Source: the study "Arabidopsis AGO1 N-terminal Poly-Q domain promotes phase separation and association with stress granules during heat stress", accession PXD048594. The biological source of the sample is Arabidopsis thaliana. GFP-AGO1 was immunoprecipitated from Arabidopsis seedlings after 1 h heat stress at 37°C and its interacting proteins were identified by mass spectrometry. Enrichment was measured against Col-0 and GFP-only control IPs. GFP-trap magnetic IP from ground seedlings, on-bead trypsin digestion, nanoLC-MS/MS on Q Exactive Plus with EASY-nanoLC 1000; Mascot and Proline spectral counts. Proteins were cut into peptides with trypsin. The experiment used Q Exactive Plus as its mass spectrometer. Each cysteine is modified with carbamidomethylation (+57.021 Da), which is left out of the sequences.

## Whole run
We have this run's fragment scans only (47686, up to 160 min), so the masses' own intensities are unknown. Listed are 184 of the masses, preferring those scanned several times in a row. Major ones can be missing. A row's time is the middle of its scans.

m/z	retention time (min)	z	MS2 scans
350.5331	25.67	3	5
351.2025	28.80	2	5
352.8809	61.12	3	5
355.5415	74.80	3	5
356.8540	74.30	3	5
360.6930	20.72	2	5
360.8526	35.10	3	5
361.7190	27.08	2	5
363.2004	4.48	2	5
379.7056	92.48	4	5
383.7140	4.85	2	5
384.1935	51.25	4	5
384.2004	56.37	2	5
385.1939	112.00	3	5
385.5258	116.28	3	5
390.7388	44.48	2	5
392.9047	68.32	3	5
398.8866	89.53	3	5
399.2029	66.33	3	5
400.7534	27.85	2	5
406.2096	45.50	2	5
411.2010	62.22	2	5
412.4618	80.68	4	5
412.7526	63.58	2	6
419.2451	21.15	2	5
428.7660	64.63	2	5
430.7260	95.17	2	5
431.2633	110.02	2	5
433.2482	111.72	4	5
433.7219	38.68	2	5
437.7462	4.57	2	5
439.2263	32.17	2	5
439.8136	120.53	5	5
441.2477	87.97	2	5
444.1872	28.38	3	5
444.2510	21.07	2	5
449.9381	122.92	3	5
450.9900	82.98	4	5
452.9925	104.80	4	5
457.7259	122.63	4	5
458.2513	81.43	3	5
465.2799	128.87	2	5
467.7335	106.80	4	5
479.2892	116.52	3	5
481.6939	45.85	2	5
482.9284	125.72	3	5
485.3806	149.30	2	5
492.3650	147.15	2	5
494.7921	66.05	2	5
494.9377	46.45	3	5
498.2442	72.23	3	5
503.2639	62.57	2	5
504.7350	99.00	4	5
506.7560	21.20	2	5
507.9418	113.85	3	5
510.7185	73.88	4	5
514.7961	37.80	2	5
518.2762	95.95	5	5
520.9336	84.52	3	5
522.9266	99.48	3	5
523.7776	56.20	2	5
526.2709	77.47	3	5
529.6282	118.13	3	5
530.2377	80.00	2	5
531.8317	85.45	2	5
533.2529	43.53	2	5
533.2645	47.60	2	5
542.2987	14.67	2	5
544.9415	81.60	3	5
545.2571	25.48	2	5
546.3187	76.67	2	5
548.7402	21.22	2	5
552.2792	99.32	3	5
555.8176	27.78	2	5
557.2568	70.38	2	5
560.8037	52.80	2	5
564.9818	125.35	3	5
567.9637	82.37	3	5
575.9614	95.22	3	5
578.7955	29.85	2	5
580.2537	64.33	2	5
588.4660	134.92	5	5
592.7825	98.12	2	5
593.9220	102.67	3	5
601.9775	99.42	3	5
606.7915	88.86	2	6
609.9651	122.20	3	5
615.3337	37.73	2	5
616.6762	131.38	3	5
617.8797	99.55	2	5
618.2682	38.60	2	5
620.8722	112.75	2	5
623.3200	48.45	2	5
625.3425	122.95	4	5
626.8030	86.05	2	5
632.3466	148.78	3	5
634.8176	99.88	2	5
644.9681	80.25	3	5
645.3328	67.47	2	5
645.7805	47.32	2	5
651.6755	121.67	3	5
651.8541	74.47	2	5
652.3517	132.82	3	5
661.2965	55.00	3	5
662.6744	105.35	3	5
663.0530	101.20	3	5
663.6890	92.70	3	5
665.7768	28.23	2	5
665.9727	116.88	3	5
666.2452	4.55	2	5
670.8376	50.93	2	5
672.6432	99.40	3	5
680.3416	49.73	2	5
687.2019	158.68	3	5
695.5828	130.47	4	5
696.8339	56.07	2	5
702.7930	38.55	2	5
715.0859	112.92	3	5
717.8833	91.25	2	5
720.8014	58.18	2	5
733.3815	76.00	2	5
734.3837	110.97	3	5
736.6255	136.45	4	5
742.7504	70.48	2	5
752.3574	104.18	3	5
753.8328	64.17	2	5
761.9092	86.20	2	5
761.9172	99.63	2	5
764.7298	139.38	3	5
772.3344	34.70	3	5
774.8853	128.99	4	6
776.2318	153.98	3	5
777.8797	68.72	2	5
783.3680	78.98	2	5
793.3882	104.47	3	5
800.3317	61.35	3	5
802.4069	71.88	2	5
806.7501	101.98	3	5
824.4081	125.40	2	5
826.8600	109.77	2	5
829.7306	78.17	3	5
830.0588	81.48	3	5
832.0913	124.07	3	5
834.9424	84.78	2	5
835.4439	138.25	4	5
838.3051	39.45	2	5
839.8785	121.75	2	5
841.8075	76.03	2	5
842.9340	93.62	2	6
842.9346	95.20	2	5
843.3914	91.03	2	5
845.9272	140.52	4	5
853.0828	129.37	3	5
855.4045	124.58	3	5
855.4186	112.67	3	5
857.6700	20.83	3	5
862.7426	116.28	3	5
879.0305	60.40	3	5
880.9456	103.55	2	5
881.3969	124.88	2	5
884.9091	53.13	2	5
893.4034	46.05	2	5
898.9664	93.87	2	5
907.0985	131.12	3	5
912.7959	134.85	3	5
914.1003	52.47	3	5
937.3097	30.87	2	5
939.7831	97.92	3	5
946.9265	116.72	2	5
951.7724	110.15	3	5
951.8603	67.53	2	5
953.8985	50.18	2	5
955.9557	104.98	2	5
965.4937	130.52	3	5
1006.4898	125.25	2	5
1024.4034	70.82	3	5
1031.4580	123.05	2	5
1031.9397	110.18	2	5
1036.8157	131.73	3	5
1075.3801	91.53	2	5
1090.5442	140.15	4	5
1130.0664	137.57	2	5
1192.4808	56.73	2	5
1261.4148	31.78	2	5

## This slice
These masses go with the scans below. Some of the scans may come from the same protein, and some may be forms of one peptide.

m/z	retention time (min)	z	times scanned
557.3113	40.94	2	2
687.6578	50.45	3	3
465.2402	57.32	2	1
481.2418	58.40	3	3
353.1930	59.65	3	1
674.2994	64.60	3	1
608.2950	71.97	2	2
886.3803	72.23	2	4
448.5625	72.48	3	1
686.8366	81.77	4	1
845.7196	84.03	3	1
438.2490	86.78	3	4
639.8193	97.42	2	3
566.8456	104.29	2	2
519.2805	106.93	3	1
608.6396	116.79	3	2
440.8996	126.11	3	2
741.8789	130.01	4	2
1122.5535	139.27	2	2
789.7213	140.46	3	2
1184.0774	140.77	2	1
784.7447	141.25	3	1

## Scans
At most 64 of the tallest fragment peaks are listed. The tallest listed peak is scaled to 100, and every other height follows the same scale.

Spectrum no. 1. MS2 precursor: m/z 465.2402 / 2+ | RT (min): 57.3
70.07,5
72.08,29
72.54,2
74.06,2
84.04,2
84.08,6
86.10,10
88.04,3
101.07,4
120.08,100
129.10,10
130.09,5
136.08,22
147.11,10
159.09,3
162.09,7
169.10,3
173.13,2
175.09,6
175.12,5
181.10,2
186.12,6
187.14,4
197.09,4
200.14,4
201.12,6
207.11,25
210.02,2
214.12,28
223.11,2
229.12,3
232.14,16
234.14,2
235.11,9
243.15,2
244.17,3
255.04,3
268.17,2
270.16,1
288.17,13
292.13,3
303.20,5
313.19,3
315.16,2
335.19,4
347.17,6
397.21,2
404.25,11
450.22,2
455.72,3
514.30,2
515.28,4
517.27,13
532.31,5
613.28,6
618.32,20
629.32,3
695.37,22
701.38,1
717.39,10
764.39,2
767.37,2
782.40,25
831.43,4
Potential peptides:
#1 FSYQTGVK (0.99)
Annotation: 120.08: imm(F) | 72.08: imm(V) | 782.40: y7 | 207.11: a2 | 695.37: y6 | 136.08: imm(Y) | 404.25: y4 | 129.10: y1-18 | 147.11: y1 | 235.11: b2 | 84.08: imm(K-17) | 532.31: y5 | 303.20: y3 | 130.09: y1-17 | 515.28: y5-17 | 101.07: imm(Q) | 292.13: int(YQ) | 764.39: y7-18 | 514.30: y5-18 | 84.04: imm(Q-17) | 74.06: imm(T)

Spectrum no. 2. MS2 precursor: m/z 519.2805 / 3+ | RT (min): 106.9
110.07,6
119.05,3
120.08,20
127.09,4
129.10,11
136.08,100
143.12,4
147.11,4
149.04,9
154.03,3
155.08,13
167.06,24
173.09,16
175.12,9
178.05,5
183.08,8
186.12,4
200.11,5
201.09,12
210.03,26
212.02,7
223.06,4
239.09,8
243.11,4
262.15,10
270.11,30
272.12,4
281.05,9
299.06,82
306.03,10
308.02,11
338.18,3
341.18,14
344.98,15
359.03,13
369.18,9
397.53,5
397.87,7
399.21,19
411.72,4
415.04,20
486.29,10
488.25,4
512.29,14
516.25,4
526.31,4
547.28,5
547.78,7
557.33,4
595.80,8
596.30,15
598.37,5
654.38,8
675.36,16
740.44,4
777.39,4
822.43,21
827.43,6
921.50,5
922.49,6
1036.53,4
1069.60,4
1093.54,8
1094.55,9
Potential peptides:
#1 ICNVESLTLTHLR (0.90)
Annotation: 175.12: y1 | 110.07: imm(H) | 740.44: y6 | 526.31: y4 | 1069.60: y9

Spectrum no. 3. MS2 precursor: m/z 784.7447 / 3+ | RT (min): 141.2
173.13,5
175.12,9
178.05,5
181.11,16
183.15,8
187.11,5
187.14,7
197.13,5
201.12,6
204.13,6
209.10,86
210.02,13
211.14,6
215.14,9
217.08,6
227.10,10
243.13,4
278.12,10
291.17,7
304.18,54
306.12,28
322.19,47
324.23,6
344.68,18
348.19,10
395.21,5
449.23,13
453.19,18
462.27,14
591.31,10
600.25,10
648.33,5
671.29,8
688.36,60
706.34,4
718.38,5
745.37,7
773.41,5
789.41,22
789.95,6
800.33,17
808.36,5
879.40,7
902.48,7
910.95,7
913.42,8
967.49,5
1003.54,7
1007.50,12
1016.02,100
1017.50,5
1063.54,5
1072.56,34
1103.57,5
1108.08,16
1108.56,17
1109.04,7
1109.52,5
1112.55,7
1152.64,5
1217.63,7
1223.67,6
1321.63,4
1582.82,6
Potential peptides:
#1 HAIPILLAERDLMACAQTGSGK (0.99)
Annotation: 1016.02: y19^2 | 209.10: b2 | 304.18: b3-18 | 322.19: b3 | 1072.56: y20^2 | 181.11: a2 | 1108.08: y21^2 | 449.23: y5 | 1007.50: y19-17^2 | 348.19: y4 | 183.15: int(IP-28) | 879.40: y9 | 910.95: y17^2 | 291.17: y3 | 324.23: int(IPI) | 211.14: int(IP) | 204.13: y2 | 648.33: y7 | 808.36: y8 | 187.11: y2-17 | 967.49: y18^2

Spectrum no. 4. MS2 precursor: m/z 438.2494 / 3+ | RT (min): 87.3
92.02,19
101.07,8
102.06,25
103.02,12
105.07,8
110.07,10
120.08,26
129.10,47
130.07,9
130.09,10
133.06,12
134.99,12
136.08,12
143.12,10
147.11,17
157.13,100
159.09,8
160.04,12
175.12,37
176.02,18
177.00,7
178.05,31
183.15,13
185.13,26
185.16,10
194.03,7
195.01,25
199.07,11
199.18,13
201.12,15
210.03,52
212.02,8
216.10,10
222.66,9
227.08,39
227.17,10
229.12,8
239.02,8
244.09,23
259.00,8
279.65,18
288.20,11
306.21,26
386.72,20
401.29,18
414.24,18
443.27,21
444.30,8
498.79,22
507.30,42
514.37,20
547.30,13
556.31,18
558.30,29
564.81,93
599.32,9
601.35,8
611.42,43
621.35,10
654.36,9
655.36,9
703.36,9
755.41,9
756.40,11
Potential peptides:
#1 ALDQLGVGDRLR (0.99)
Annotation: 157.13: a2 | 564.81: y10^2 | 507.30: y9^2 | 175.12: y1 | 185.13: b2 | 498.79: y9-17^2 | 443.27: y8^2 | 386.72: y7^2 | 288.20: y2 | 621.35: y11^2 | 755.41: y7-17 | 599.32: y5-17 | 222.66: y3^2 | 444.30: y3 | 101.07: imm(Q)

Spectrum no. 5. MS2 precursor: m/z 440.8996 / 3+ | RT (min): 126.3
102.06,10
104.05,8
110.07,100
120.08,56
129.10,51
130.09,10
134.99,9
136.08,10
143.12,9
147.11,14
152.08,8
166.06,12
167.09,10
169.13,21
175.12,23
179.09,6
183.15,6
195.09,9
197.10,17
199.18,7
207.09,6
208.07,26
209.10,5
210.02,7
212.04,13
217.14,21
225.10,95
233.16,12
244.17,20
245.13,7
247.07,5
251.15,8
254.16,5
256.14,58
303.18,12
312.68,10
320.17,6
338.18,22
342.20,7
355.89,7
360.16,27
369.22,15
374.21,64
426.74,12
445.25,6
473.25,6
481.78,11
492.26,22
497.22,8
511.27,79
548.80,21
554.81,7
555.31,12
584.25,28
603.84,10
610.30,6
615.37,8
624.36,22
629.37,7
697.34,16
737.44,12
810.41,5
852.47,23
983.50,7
Potential peptides:
#1 SHLMDLLHAQR (0.99)
Annotation: 110.07: imm(H) | 225.10: b2 | 511.27: y4 | 374.21: y3 | 256.14: y4^2 | 584.25: b5 | 360.16: int(LMD) | 175.12: y1 | 852.47: y7 | 492.26: y8^2 | 624.36: y5 | 338.18: b3 | 548.80: y9^2 | 217.14: int(LM-28) | 197.10: a2 | 697.34: b6 | 369.22: y6^2 | 737.44: y6 | 303.18: y2 | 426.74: y7^2 | 312.68: y5^2 | 104.05: imm(M) | 497.22: int(HLMD) | 251.15: int(HL) | 245.13: int(LM) | 983.50: y8 | 207.09: b2-18 | 473.25: int(LMDL) | 320.17: b3-18 | 209.10: int(HA) | 810.41: b7 | 247.07: int(MD)

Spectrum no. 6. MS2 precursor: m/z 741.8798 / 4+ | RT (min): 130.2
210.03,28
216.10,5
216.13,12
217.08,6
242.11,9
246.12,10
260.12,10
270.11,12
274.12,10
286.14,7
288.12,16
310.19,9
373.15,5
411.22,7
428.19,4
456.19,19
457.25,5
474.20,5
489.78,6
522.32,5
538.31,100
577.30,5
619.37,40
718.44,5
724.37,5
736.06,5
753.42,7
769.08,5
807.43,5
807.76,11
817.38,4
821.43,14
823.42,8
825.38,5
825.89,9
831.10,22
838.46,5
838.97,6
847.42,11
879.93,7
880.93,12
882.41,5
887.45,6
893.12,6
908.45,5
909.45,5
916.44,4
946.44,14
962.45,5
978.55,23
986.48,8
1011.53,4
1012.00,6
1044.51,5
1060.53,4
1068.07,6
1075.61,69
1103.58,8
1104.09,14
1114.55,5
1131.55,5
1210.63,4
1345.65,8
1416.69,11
Potential peptides:
#1 (ac)-SASWADVADSEKAVSQSKPPYVPPHLR (0.99)
Annotation: 538.31: y9^2 | 1075.61: y9 | 619.37: y5 | 978.55: y8 | 831.10: y23^3 | 456.19: b4-18 | 288.12: b3 | 1104.09: y20^2 isotope | 270.11: b3-18 | 216.13: int(SK) | 847.42: b24^3 | 807.76: y22^3 isotope | 246.12: int(SW-28) | 260.12: a3 | 274.12: int(SW) | 310.19: y5^2 | 1103.58: y20^2 | 753.42: y13^2 | 286.14: int(ADV) | 1068.07: y19^2 | 838.97: y15^2 isotope | 217.08: int(SE) | 893.12: y24^3 | 489.78: y8^2 | 807.43: y22^3 | 522.32: y4 | 216.10: int(SQ) | 457.25: int(PPYV) | 736.06: y20^3 | 718.44: y6 | 769.08: y21^3 | 474.20: b4 | 838.46: y15^2 | 373.15: int(WAD) | 1210.63: y22^2

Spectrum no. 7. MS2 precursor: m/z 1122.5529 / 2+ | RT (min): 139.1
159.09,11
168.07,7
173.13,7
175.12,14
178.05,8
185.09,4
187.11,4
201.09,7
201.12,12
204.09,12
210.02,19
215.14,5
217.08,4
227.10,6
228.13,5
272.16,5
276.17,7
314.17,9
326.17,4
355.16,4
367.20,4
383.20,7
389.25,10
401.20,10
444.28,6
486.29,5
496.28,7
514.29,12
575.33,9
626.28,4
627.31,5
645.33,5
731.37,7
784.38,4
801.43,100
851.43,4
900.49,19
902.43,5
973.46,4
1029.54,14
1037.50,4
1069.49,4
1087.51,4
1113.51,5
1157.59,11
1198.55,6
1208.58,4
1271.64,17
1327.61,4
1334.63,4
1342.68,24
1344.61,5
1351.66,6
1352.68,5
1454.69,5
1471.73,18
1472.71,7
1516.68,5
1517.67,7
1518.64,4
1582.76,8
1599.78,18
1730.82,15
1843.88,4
Potential peptides:
#1 SLAELMQEANQEVPEWLTR (0.99)
Annotation: 801.43: y6 | 1342.68: y11 | 900.49: y7 | 1471.73: y12 | 1599.78: y13 | 1271.64: y10 | 1730.82: y14 | 1029.54: y8 | 175.12: y1 | 201.12: b2 | 514.29: b5 | 159.09: imm(W) | 1157.59: y9 | 401.20: b4 | 389.25: y3 | 575.33: y4 | 314.17: int(LAE) | 1582.76: y13-17 | 276.17: y2 | 201.09: int(AE) | 496.28: b5-18 | 383.20: b4-18 | 173.13: a2 | 227.10: int(PE) | 1198.55: b11-17 | 645.33: b6 | 627.31: b6-18 | 486.29: a5 | 902.43: b8 | 1454.69: y12-17 | 272.16: b3 | 1344.61: b12 | 215.14: int(LT) | 1069.49: b10-18 | 1087.51: b10 | 973.46: b9 | 326.17: int(EVP)

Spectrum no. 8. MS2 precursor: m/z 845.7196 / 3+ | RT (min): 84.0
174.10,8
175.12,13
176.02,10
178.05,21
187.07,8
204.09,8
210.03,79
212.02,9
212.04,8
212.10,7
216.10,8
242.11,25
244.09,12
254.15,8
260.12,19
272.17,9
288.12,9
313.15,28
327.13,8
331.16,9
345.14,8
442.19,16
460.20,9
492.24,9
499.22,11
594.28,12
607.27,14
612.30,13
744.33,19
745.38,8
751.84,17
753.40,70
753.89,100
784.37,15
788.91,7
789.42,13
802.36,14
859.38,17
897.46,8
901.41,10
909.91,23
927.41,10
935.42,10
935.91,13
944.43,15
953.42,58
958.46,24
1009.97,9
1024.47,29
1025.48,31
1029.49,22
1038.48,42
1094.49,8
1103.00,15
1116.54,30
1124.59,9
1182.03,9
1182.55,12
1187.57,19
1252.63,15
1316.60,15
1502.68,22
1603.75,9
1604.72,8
Potential peptides:
#1 TASAEGLSTNTGEEASAITHDETSR (0.99)
Annotation: 953.42: y18^2 | 1038.48: y20^2 | 1116.54: y10 | 313.15: b4-18 | 242.11: b3-18 | 958.46: y8 | 909.91: y17^2 | 1029.49: y9 | 1502.68: y14 | 744.33: y6 | 1187.57: y11 | 260.12: b3 | 751.84: y14^2 | 859.38: y16^2 | 442.19: b5-18 | 944.43: y18-18^2 | 1103.00: y21^2 | 1316.60: y12 | 607.27: y5 | 802.36: y15^2 | 175.12: y1 | 612.30: b7-18 | 594.28: y11^2 | 499.22: b6-18 | 492.24: y4 | 331.16: b4 | 1182.03: y23^2 | 288.12: int(SAE) | 1009.97: y19^2 | 460.20: b5 | 187.07: int(EG) | 345.14: int(SAEG) | 216.10: int(TN) | 1094.49: y21-17^2

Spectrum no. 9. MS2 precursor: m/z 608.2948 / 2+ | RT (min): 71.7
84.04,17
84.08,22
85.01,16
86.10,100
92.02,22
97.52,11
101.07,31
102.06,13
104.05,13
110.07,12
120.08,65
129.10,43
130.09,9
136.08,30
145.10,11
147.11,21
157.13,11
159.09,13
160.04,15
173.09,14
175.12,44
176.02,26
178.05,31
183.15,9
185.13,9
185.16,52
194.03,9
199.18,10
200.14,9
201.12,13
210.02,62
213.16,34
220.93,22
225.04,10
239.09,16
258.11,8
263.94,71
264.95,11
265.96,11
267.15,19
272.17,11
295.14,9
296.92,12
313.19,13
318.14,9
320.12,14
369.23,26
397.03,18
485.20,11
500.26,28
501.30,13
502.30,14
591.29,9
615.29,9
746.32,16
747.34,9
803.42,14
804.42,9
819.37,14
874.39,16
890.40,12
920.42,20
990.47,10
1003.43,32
Potential peptides:
#1 IVEQMDMPPR (0.99)
Annotation: 86.10: imm(L/I) | 185.16: a2 | 175.12: y1 | 213.16: b2 | 1003.43: y8 | 101.07: imm(Q) | 500.26: y4 | 369.23: y3 | 84.04: imm(E-18) | 874.39: y7 | 102.06: imm(E) | 104.05: imm(M) | 272.17: y2 | 615.29: y5

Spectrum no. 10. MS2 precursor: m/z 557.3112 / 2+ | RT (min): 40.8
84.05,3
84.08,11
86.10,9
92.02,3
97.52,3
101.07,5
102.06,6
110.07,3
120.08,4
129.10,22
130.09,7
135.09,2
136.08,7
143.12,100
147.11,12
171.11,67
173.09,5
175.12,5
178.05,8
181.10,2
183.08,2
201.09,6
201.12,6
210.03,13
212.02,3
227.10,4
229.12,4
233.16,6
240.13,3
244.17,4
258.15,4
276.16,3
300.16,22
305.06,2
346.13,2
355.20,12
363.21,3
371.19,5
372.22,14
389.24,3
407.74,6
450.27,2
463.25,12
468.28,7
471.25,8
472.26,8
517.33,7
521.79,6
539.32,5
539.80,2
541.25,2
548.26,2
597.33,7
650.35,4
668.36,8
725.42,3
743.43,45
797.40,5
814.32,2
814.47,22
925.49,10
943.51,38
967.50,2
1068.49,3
Potential peptides:
#1 AVENPTLELK (0.95)
Annotation: 143.12: a2 | 171.11: b2 | 943.51: y8 | 300.16: b3 | 129.10: y1-18 | 814.47: y7 | 463.25: y8-18^2 | 147.11: y1 | 84.08: imm(K-17) | 925.49: y8-18 | 86.10: imm(L/I) | 472.26: y8^2 | 130.09: y1-17 | 521.79: y9^2 | 407.74: y7^2 | 102.06: imm(E) | 201.12: int(VE-28) | 229.12: int(VE) | 84.05: imm(E-18) | 389.24: y3 | 967.50: b9

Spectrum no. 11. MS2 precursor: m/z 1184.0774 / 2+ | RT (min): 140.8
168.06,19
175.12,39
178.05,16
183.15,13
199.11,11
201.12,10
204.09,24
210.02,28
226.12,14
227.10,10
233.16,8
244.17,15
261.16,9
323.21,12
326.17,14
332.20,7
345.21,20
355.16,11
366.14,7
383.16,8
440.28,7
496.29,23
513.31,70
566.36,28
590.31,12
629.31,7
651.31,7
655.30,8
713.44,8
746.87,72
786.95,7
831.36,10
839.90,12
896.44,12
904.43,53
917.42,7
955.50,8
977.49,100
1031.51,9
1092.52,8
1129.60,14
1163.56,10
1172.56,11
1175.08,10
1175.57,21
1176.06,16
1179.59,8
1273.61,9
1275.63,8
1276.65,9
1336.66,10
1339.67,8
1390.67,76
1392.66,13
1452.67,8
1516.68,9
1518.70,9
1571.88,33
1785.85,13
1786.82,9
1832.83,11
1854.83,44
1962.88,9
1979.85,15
Potential peptides:
#1 FLALDEADRMLDMGFEPQIR (0.99)
Annotation: 977.49: y8 | 1390.67: b12 | 746.87: y12^2 | 513.31: y4 | 904.43: y15^2 | 1854.83: b16 | 175.12: y1 | 496.29: y4-17 | 1175.57: precursor-17^2 | 226.12: int(PQ) | 839.90: y14^2 | 199.11: int(EP-28) | 355.16: int(EPQ) | 1336.66: y11 | 227.10: int(EP) | 1175.08: precursor-18^2 | 1031.51: b9 | 261.16: b2 | 1092.52: y9 | 233.16: a2 | 1275.63: b11 | 332.20: b3 | 629.31: b11-18^2

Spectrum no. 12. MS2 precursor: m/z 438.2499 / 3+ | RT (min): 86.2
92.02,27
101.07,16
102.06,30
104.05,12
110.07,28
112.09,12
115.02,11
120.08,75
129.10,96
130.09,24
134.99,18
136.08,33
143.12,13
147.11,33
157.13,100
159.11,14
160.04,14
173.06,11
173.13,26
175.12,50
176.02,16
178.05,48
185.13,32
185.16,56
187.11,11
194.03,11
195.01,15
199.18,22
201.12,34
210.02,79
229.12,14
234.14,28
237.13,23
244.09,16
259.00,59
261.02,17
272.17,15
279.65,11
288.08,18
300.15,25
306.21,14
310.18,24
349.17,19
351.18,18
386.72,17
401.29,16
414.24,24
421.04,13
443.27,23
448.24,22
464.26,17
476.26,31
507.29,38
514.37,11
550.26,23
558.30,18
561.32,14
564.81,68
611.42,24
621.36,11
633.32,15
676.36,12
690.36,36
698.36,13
The same precursor as scan 4. Recurring here: scan 4's b2, y1, y7^2, y8^2, y9^2, y10^2 and y11^2.
Potential peptides:
#1 ALDQLGVGDRLR (0.99)
Annotation: 157.13: a2 | 564.81: y10^2 | 175.12: y1 | 507.29: y9^2 | 185.13: b2 | 300.15: b3 | 443.27: y8^2 | 386.72: y7^2 | 101.07: imm(Q) | 112.09: imm(R-17) | 621.36: y11^2

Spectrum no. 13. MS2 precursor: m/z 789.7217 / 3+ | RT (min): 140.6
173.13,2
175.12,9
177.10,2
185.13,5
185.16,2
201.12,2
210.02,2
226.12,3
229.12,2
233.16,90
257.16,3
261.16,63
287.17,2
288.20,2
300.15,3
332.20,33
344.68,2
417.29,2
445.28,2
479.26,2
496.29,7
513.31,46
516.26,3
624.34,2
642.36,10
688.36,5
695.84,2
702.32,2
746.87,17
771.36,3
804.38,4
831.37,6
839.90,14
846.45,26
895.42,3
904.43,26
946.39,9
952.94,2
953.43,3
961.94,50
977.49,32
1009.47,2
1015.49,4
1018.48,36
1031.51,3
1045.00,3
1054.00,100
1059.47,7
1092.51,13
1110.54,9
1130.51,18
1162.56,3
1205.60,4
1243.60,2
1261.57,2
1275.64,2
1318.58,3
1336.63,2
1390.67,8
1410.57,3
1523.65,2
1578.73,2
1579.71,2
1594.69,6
Same neutral mass as scan 11, at another charge and at about the same time. Recurring here: scan 11's y1, y4, y8, y9, y11, y12^2, y14^2 and y15^2.
Potential peptides:
#1 FLALDEADRMLDMGFEPQIR (0.99)
Annotation: 1054.00: y18^2 | 233.16: a2 | 261.16: b2 | 961.94: y16^2 | 513.31: y4 | 1018.48: y17^2 | 332.20: b3 | 977.49: y8 | 846.45: y7 | 904.43: y15^2 | 746.87: y12^2 | 839.90: y14^2 | 1092.51: y9 | 642.36: y5 | 175.12: y1 | 1110.54: y19^2 | 1390.67: b12 | 496.29: y4-17 | 185.13: int(LA) | 804.38: y13^2 | 1205.60: y10 | 895.42: y15-18^2 | 1162.56: b10 | 953.43: y16-17^2 | 1045.00: y18-18^2 | 516.26: b9^2 | 257.16: y4^2 | 226.12: int(PQ) | 1031.51: b9 | 300.15: int(ALD) | 1336.63: y11 | 417.29: a4 | 1578.73: b14 | 229.12: int(LD) | 695.84: b12^2 | 1009.47: y17-18^2 | 288.20: y2 | 1275.64: b11 | 445.28: b4 | 201.12: int(LD-28) | 624.34: y5-18 | 952.94: y16-18^2

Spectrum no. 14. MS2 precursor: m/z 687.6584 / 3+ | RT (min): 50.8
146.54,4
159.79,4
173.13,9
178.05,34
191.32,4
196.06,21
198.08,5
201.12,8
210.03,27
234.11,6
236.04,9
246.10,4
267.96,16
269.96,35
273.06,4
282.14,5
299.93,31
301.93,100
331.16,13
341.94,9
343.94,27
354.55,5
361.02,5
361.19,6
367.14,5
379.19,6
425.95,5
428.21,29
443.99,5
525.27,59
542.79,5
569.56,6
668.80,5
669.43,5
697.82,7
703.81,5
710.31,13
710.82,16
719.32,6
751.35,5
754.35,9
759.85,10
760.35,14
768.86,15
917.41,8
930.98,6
Potential peptides:
#1 LSSSKDKSDSDDATVPPPSGA (0.90)
Annotation: 525.27: y6 | 428.21: y5 | 768.86: b15^2 | 760.35: b15-18^2 isotope | 331.16: y4 | 710.31: b14-18^2 | 759.85: b15-18^2 | 173.13: a2 | 201.12: b2 | 234.11: y3 | 719.32: b14^2 | 668.80: b13^2 | 282.14: int(PPS)

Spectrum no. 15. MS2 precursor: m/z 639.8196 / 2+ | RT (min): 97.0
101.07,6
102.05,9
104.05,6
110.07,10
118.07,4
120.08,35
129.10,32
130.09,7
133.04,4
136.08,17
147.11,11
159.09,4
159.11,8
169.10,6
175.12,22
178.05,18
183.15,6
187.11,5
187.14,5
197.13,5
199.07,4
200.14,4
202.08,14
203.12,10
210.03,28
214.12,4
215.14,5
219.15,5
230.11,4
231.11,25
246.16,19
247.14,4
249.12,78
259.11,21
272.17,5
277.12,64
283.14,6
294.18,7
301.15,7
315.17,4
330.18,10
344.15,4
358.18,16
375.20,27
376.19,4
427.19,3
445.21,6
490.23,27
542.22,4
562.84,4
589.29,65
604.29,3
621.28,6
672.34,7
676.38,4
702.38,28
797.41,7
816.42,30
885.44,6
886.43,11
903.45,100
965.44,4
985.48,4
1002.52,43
Potential peptides:
#1 EFVSNIVDEAR (0.99)
Annotation: 903.45: y8 | 249.12: a2 | 589.29: y5 | 277.12: b2 | 1002.52: y9 | 120.08: imm(F) | 816.42: y7 | 702.38: y6 | 490.23: y4 | 375.20: y3 | 175.12: y1 | 259.11: b2-18 | 246.16: y2 | 358.18: b3-18 | 202.08: int(SN) | 886.43: b8-18 | 102.05: a1 | 159.11: int(VS-28) | 301.15: int(VSN) | 672.34: b6-18 | 283.14: int(VSN-18) | 885.44: y8-18 | 169.10: int(VS-18) | 445.21: b4-18 | 219.15: int(FV-28) | 187.11: int(VS) | 376.19: b3 | 315.17: int(SNI) | 247.14: int(FV)

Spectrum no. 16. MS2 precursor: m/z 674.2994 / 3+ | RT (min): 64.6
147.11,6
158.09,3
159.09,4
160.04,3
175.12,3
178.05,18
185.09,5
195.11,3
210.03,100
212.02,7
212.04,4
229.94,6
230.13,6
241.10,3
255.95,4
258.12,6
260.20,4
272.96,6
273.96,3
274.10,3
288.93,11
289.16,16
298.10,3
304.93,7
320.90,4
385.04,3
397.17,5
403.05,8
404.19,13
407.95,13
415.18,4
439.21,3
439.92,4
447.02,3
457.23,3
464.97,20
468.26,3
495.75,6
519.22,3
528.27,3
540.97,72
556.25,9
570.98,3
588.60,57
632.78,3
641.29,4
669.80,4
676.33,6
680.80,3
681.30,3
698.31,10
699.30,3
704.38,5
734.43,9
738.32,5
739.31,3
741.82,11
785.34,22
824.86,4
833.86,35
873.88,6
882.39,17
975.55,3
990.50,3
Potential peptides:
#1 WAPPSSGGGGASGGGYRN(deam)DGGR (0.98)
Annotation: 588.60: y20^3 | 833.86: y19^2 | 785.34: y18^2 | 882.39: y20^2 | 289.16: y3 | 404.19: y4 | 741.82: y17^2 | 698.31: y16^2 | 556.25: y19^3 | 230.13: a2 | 258.12: b2 | 873.88: y20-17^2 | 669.80: y15^2 | 159.09: imm(W) | 641.29: y14^2 | 824.86: y19-18^2 | 175.12: y1 | 519.22: y5 | 158.09: y1-17

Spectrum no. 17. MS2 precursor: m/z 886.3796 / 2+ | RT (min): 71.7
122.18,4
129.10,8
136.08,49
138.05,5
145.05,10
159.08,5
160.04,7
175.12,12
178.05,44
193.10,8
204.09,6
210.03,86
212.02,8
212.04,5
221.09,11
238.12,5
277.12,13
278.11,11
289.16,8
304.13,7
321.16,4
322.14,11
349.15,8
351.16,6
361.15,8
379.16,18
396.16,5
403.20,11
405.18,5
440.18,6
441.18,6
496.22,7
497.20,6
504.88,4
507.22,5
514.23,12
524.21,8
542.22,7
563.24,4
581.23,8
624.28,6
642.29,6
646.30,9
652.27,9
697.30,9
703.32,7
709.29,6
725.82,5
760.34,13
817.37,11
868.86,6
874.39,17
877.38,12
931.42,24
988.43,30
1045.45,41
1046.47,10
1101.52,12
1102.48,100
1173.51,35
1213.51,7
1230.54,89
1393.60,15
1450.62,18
Potential peptides:
#1 TGYGYGAGGGGGGGGGWNNR (0.99)
Annotation: 1102.48: y13 | 1230.54: y15 | 136.08: imm(Y) | 1045.45: y12 | 1173.51: y14 | 988.43: y11 | 931.42: y10 | 379.16: b4 | 1450.62: y17 | 874.39: y9 | 1393.60: y16 | 760.34: y7 | 877.38: precursor-18^2 | 514.23: a5 | 175.12: y1 | 817.37: y8 | 403.20: y3 | 322.14: b3 | 221.09: int(GY) | 278.11: int(GYG) | 652.27: b7-18 | 697.30: y16^2 | 646.30: y5 | 581.23: b6-18 | 361.15: b4-18 | 193.10: int(GY-28) | 289.16: y2 | 349.15: int(GYGA) | 524.21: b5-18 | 703.32: y6 | 1213.51: y15-17 | 304.13: b3-18 | 542.22: b5 | 351.16: a4 | 441.18: int(GYGY) | 709.29: b8-18 | 159.08: b2 | 725.82: y17^2

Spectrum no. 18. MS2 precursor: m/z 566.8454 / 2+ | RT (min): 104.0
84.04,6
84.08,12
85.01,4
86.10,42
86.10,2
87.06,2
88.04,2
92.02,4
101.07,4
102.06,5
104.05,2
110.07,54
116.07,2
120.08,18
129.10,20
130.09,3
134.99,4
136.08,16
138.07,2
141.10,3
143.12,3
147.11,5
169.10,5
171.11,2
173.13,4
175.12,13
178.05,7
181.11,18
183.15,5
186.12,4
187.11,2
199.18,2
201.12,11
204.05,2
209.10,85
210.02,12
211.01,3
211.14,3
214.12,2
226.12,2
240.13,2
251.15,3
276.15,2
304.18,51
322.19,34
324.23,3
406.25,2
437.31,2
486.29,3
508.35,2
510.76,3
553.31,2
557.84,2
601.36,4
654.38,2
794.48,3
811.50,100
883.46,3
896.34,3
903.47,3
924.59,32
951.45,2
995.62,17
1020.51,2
Relative to scan 3, this peptide measures about 1219.54 Da lighter. The peaks in common include that scan's b2 and b3. Shifted by that mass, divided by the ion's charge: scan 3's y19^2 to 406.25 (y7^2 here).
Potential peptides:
#1 HAIPILLAER (0.99)
Annotation: 811.50: y7 | 209.10: b2 | 110.07: imm(H) | 304.18: b3-18 | 86.10: imm(L/I) | 322.19: b3 | 924.59: y8 | 181.11: a2 | 995.62: y9 | 175.12: y1 | 84.04: imm(E-18) | 102.06: imm(E) | 183.15: int(IP-28) | 601.36: y5 | 794.48: y7-17 | 324.23: int(IPI) | 211.14: int(IP) | 557.84: precursor-18^2 | 406.25: y7^2 | 437.31: int(IPIL) | 508.35: int(PILLA)

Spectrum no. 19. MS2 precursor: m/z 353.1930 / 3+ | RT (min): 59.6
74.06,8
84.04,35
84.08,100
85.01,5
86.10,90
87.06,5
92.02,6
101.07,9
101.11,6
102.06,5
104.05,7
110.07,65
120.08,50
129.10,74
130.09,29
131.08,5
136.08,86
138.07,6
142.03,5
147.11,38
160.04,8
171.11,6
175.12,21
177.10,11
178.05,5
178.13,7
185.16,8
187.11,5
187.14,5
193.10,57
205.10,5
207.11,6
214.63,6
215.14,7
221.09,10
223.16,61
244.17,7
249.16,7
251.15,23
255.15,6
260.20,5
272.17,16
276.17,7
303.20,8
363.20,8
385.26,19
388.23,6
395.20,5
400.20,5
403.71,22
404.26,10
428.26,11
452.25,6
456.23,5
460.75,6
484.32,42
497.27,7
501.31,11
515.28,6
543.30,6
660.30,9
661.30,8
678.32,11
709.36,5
Against scan 1, the neutral mass is about 128.09 Da heavier. The peaks in common include scan 1's y1, y3 and y4. Shifted by that mass: scan 1's b2 to 363.20 (b3 here).
Potential peptides:
#1 KFSYQTGVK (0.95)
Annotation: 84.08: imm(K-17) | 136.08: imm(Y) | 129.10: y1-18 | 120.08: imm(F) | 147.11: y1 | 84.04: imm(Q-17) | 130.09: y1-17 | 404.26: y4 | 101.07: imm(Q) | 363.20: b3 | 74.06: y1^2 | 303.20: y3 | 276.17: b2 | 515.28: y5-17 | 101.11: a1 | 456.23: b8^2

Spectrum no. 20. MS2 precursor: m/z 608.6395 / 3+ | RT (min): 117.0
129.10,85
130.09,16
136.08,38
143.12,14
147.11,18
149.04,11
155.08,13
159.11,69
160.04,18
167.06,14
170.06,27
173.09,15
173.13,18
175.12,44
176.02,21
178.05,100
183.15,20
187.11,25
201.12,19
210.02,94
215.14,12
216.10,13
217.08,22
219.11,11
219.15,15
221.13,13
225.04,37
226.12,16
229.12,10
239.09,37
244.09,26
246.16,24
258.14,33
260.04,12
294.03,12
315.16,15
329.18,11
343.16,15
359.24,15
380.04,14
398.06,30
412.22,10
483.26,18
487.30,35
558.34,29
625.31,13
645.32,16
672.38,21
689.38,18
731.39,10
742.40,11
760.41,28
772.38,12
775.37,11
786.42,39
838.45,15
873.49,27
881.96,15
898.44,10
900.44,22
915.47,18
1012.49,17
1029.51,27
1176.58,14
Potential peptides:
#1 SGIATAFFNENNAQLAR (0.99)
Annotation: 175.12: y1 | 786.42: y7 | 487.30: y4 | 258.14: b3 | 558.34: y5 | 1029.51: y9 | 246.16: y2 | 672.38: y6 | 915.47: y8 | 483.26: b6-18 | 1012.49: y9-17 | 359.24: y3 | 1176.58: y10 | 329.18: b4 | 775.37: y14-17^2 | 412.22: b5-18 | 898.44: y8-17

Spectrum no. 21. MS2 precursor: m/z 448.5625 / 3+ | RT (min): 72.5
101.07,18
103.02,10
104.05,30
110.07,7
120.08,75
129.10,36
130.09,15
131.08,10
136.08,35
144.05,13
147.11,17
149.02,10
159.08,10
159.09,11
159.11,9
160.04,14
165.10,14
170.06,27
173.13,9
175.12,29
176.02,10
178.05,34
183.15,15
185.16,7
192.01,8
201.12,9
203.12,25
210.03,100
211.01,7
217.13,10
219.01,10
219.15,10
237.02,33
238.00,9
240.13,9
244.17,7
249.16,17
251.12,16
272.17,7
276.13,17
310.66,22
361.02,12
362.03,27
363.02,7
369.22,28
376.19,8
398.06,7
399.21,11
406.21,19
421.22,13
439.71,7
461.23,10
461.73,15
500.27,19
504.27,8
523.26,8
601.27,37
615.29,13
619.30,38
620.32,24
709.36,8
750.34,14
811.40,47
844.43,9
Against scan 9, this peptide measures about 128.09 Da heavier. The peaks in common include scan 9's y1, y2, y3, y4 and y5.
Potential peptides:
#1 KIVEQMDMPPR (0.90)
Annotation: 104.05: imm(M) | 175.12: y1 | 369.22: y3 | 500.27: y4 | 101.07: imm(Q) | 615.29: y5 | 844.43: b7 | 272.17: y2

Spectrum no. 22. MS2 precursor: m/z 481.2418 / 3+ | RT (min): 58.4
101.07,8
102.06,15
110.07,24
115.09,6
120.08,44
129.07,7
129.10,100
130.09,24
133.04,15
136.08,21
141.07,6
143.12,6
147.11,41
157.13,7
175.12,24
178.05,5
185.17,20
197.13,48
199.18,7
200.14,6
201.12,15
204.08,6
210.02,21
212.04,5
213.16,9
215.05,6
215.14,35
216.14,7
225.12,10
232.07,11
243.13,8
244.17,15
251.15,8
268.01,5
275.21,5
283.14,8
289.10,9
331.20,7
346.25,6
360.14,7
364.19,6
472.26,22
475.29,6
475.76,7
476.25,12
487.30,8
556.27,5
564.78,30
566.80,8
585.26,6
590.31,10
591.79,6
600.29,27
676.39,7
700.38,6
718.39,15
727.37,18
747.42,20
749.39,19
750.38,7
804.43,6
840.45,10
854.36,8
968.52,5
Potential peptides:
#1 ELACQIHDEAKK (0.99)
Annotation: 129.10: y1-18 | 147.11: y1 | 215.14: a2 | 564.78: y9^2 | 600.29: y10^2 | 130.09: y1-17 | 110.07: imm(H) | 727.37: y6 | 133.04: imm(C(cam)) | 102.06: a1 | 476.25: y8-17^2 | 840.45: y7 | 590.31: y5 | 225.12: b2-18 | 101.07: imm(Q) | 243.13: b2 | 475.76: y8-18^2 | 360.14: int(ACQ) | 591.79: y10-17^2 | 475.29: y4 | 346.25: y3 | 364.19: y6^2 | 968.52: y8 | 275.21: y2 | 556.27: y9-17^2

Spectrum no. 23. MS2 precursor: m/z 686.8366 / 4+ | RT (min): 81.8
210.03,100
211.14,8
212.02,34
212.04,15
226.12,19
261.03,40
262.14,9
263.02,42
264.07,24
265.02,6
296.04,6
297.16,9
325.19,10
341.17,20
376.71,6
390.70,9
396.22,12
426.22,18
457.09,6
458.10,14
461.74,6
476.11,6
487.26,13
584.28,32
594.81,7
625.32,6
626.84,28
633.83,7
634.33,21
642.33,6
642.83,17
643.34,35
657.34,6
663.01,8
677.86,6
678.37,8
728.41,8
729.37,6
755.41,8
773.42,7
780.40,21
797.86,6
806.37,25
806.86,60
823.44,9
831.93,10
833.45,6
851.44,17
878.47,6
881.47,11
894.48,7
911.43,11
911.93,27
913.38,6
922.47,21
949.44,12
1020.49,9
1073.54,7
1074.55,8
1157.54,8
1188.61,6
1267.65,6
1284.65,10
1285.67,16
Potential peptides:
#1 NRPSEPVAAPLPQNDHAGYGGQPAGSR selected as M+1 (0.60)
#2 NRPSEPVAAPLPQN(deam)DHAGYGGQPAGSR (0.25)
Annotation, assuming the first: 806.86: y16^2 isotope | 584.28: b5 | 911.93: y18^2 isotope | 806.37: y16^2 | 922.47: b9 | 780.40: b7 | 341.17: b6^2 | 226.12: int(PAG) | 426.22: b8^2 | 851.44: b8 | 487.26: y5 | 949.44: y10 | 911.43: y18^2 | 390.70: b7^2 | 297.16: int(QPA) | 823.44: a8 | 1020.49: y11 | 1157.54: y12 | 894.48: a9 | 461.74: b9^2 | 729.37: y8 | 797.86: y16-17^2

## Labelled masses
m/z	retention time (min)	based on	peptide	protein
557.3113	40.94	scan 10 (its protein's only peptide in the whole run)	AVENPTLELK	hypothetical protein (A0A7G2EYI2) (rests on one peptide)
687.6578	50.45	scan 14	LSSSKDKSDSDDATVPPPSGA	OEP6
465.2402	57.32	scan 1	FSYQTGVK	RH11 (or a close relative)
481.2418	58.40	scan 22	ELACQIHDEAKK	RH11
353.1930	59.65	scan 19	KFSYQTGVK	RH11 (or a close relative)
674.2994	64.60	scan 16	WAPPSSGGGGASGGGYRN(deam)DGGR	RH11
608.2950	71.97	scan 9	IVEQMDMPPR	RH11 (or a close relative)
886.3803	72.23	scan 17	TGYGYGAGGGGGGGGGWNNR	RH11
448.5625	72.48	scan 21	KIVEQMDMPPR	RH11 (or a close relative)
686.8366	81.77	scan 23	NRPSEPVAAPLPQNDHAGYGGQPAGSR selected as M+1 (uncertain)	RH11
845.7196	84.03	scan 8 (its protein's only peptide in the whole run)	TASAEGLSTNTGEEASAITHDETSR	MSBP2 (rests on one peptide)
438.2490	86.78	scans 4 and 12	ALDQLGVGDRLR	MO1
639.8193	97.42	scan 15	EFVSNIVDEAR	MO1
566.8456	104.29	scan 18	HAIPILLAER	RH11
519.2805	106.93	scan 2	ICNVESLTLTHLR	MO1
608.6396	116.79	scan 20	SGIATAFFNENNAQLAR	RH11
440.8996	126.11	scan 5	SHLMDLLHAQR	RH11 (or a close relative)
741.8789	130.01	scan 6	(ac)-SASWADVADSEKAVSQSKPPYVPPHLR	RH11
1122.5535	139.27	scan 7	SLAELMQEANQEVPEWLTR	RH11
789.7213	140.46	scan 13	FLALDEADRMLDMGFEPQIR	RH11 (or a close relative)
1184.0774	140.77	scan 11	FLALDEADRMLDMGFEPQIR	RH11 (or a close relative)
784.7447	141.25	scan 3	HAIPILLAERDLMACAQTGSGK	RH11

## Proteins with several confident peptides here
- Scans 1, 3, 5, 6, 7, 9, 11, 13, 16, 17, 18, 19, 20, 21, 22 and 23: 15 peptides of DEAD-box ATP-dependent RNA helicase 11 (RH11, Q8LA13). These scans cover residues 2-97, 180-201, 240-259, 306-336, 392-402 and 505-540 of its 612 residues. 6 of the peptides could also come from a close relative.
- Scans 2, 4, 12 and 15: 3 peptides of Monooxygenase 1 (MO1, O81815). These scans cover residues 54-65, 86-96 and 253-265 of its 397 residues.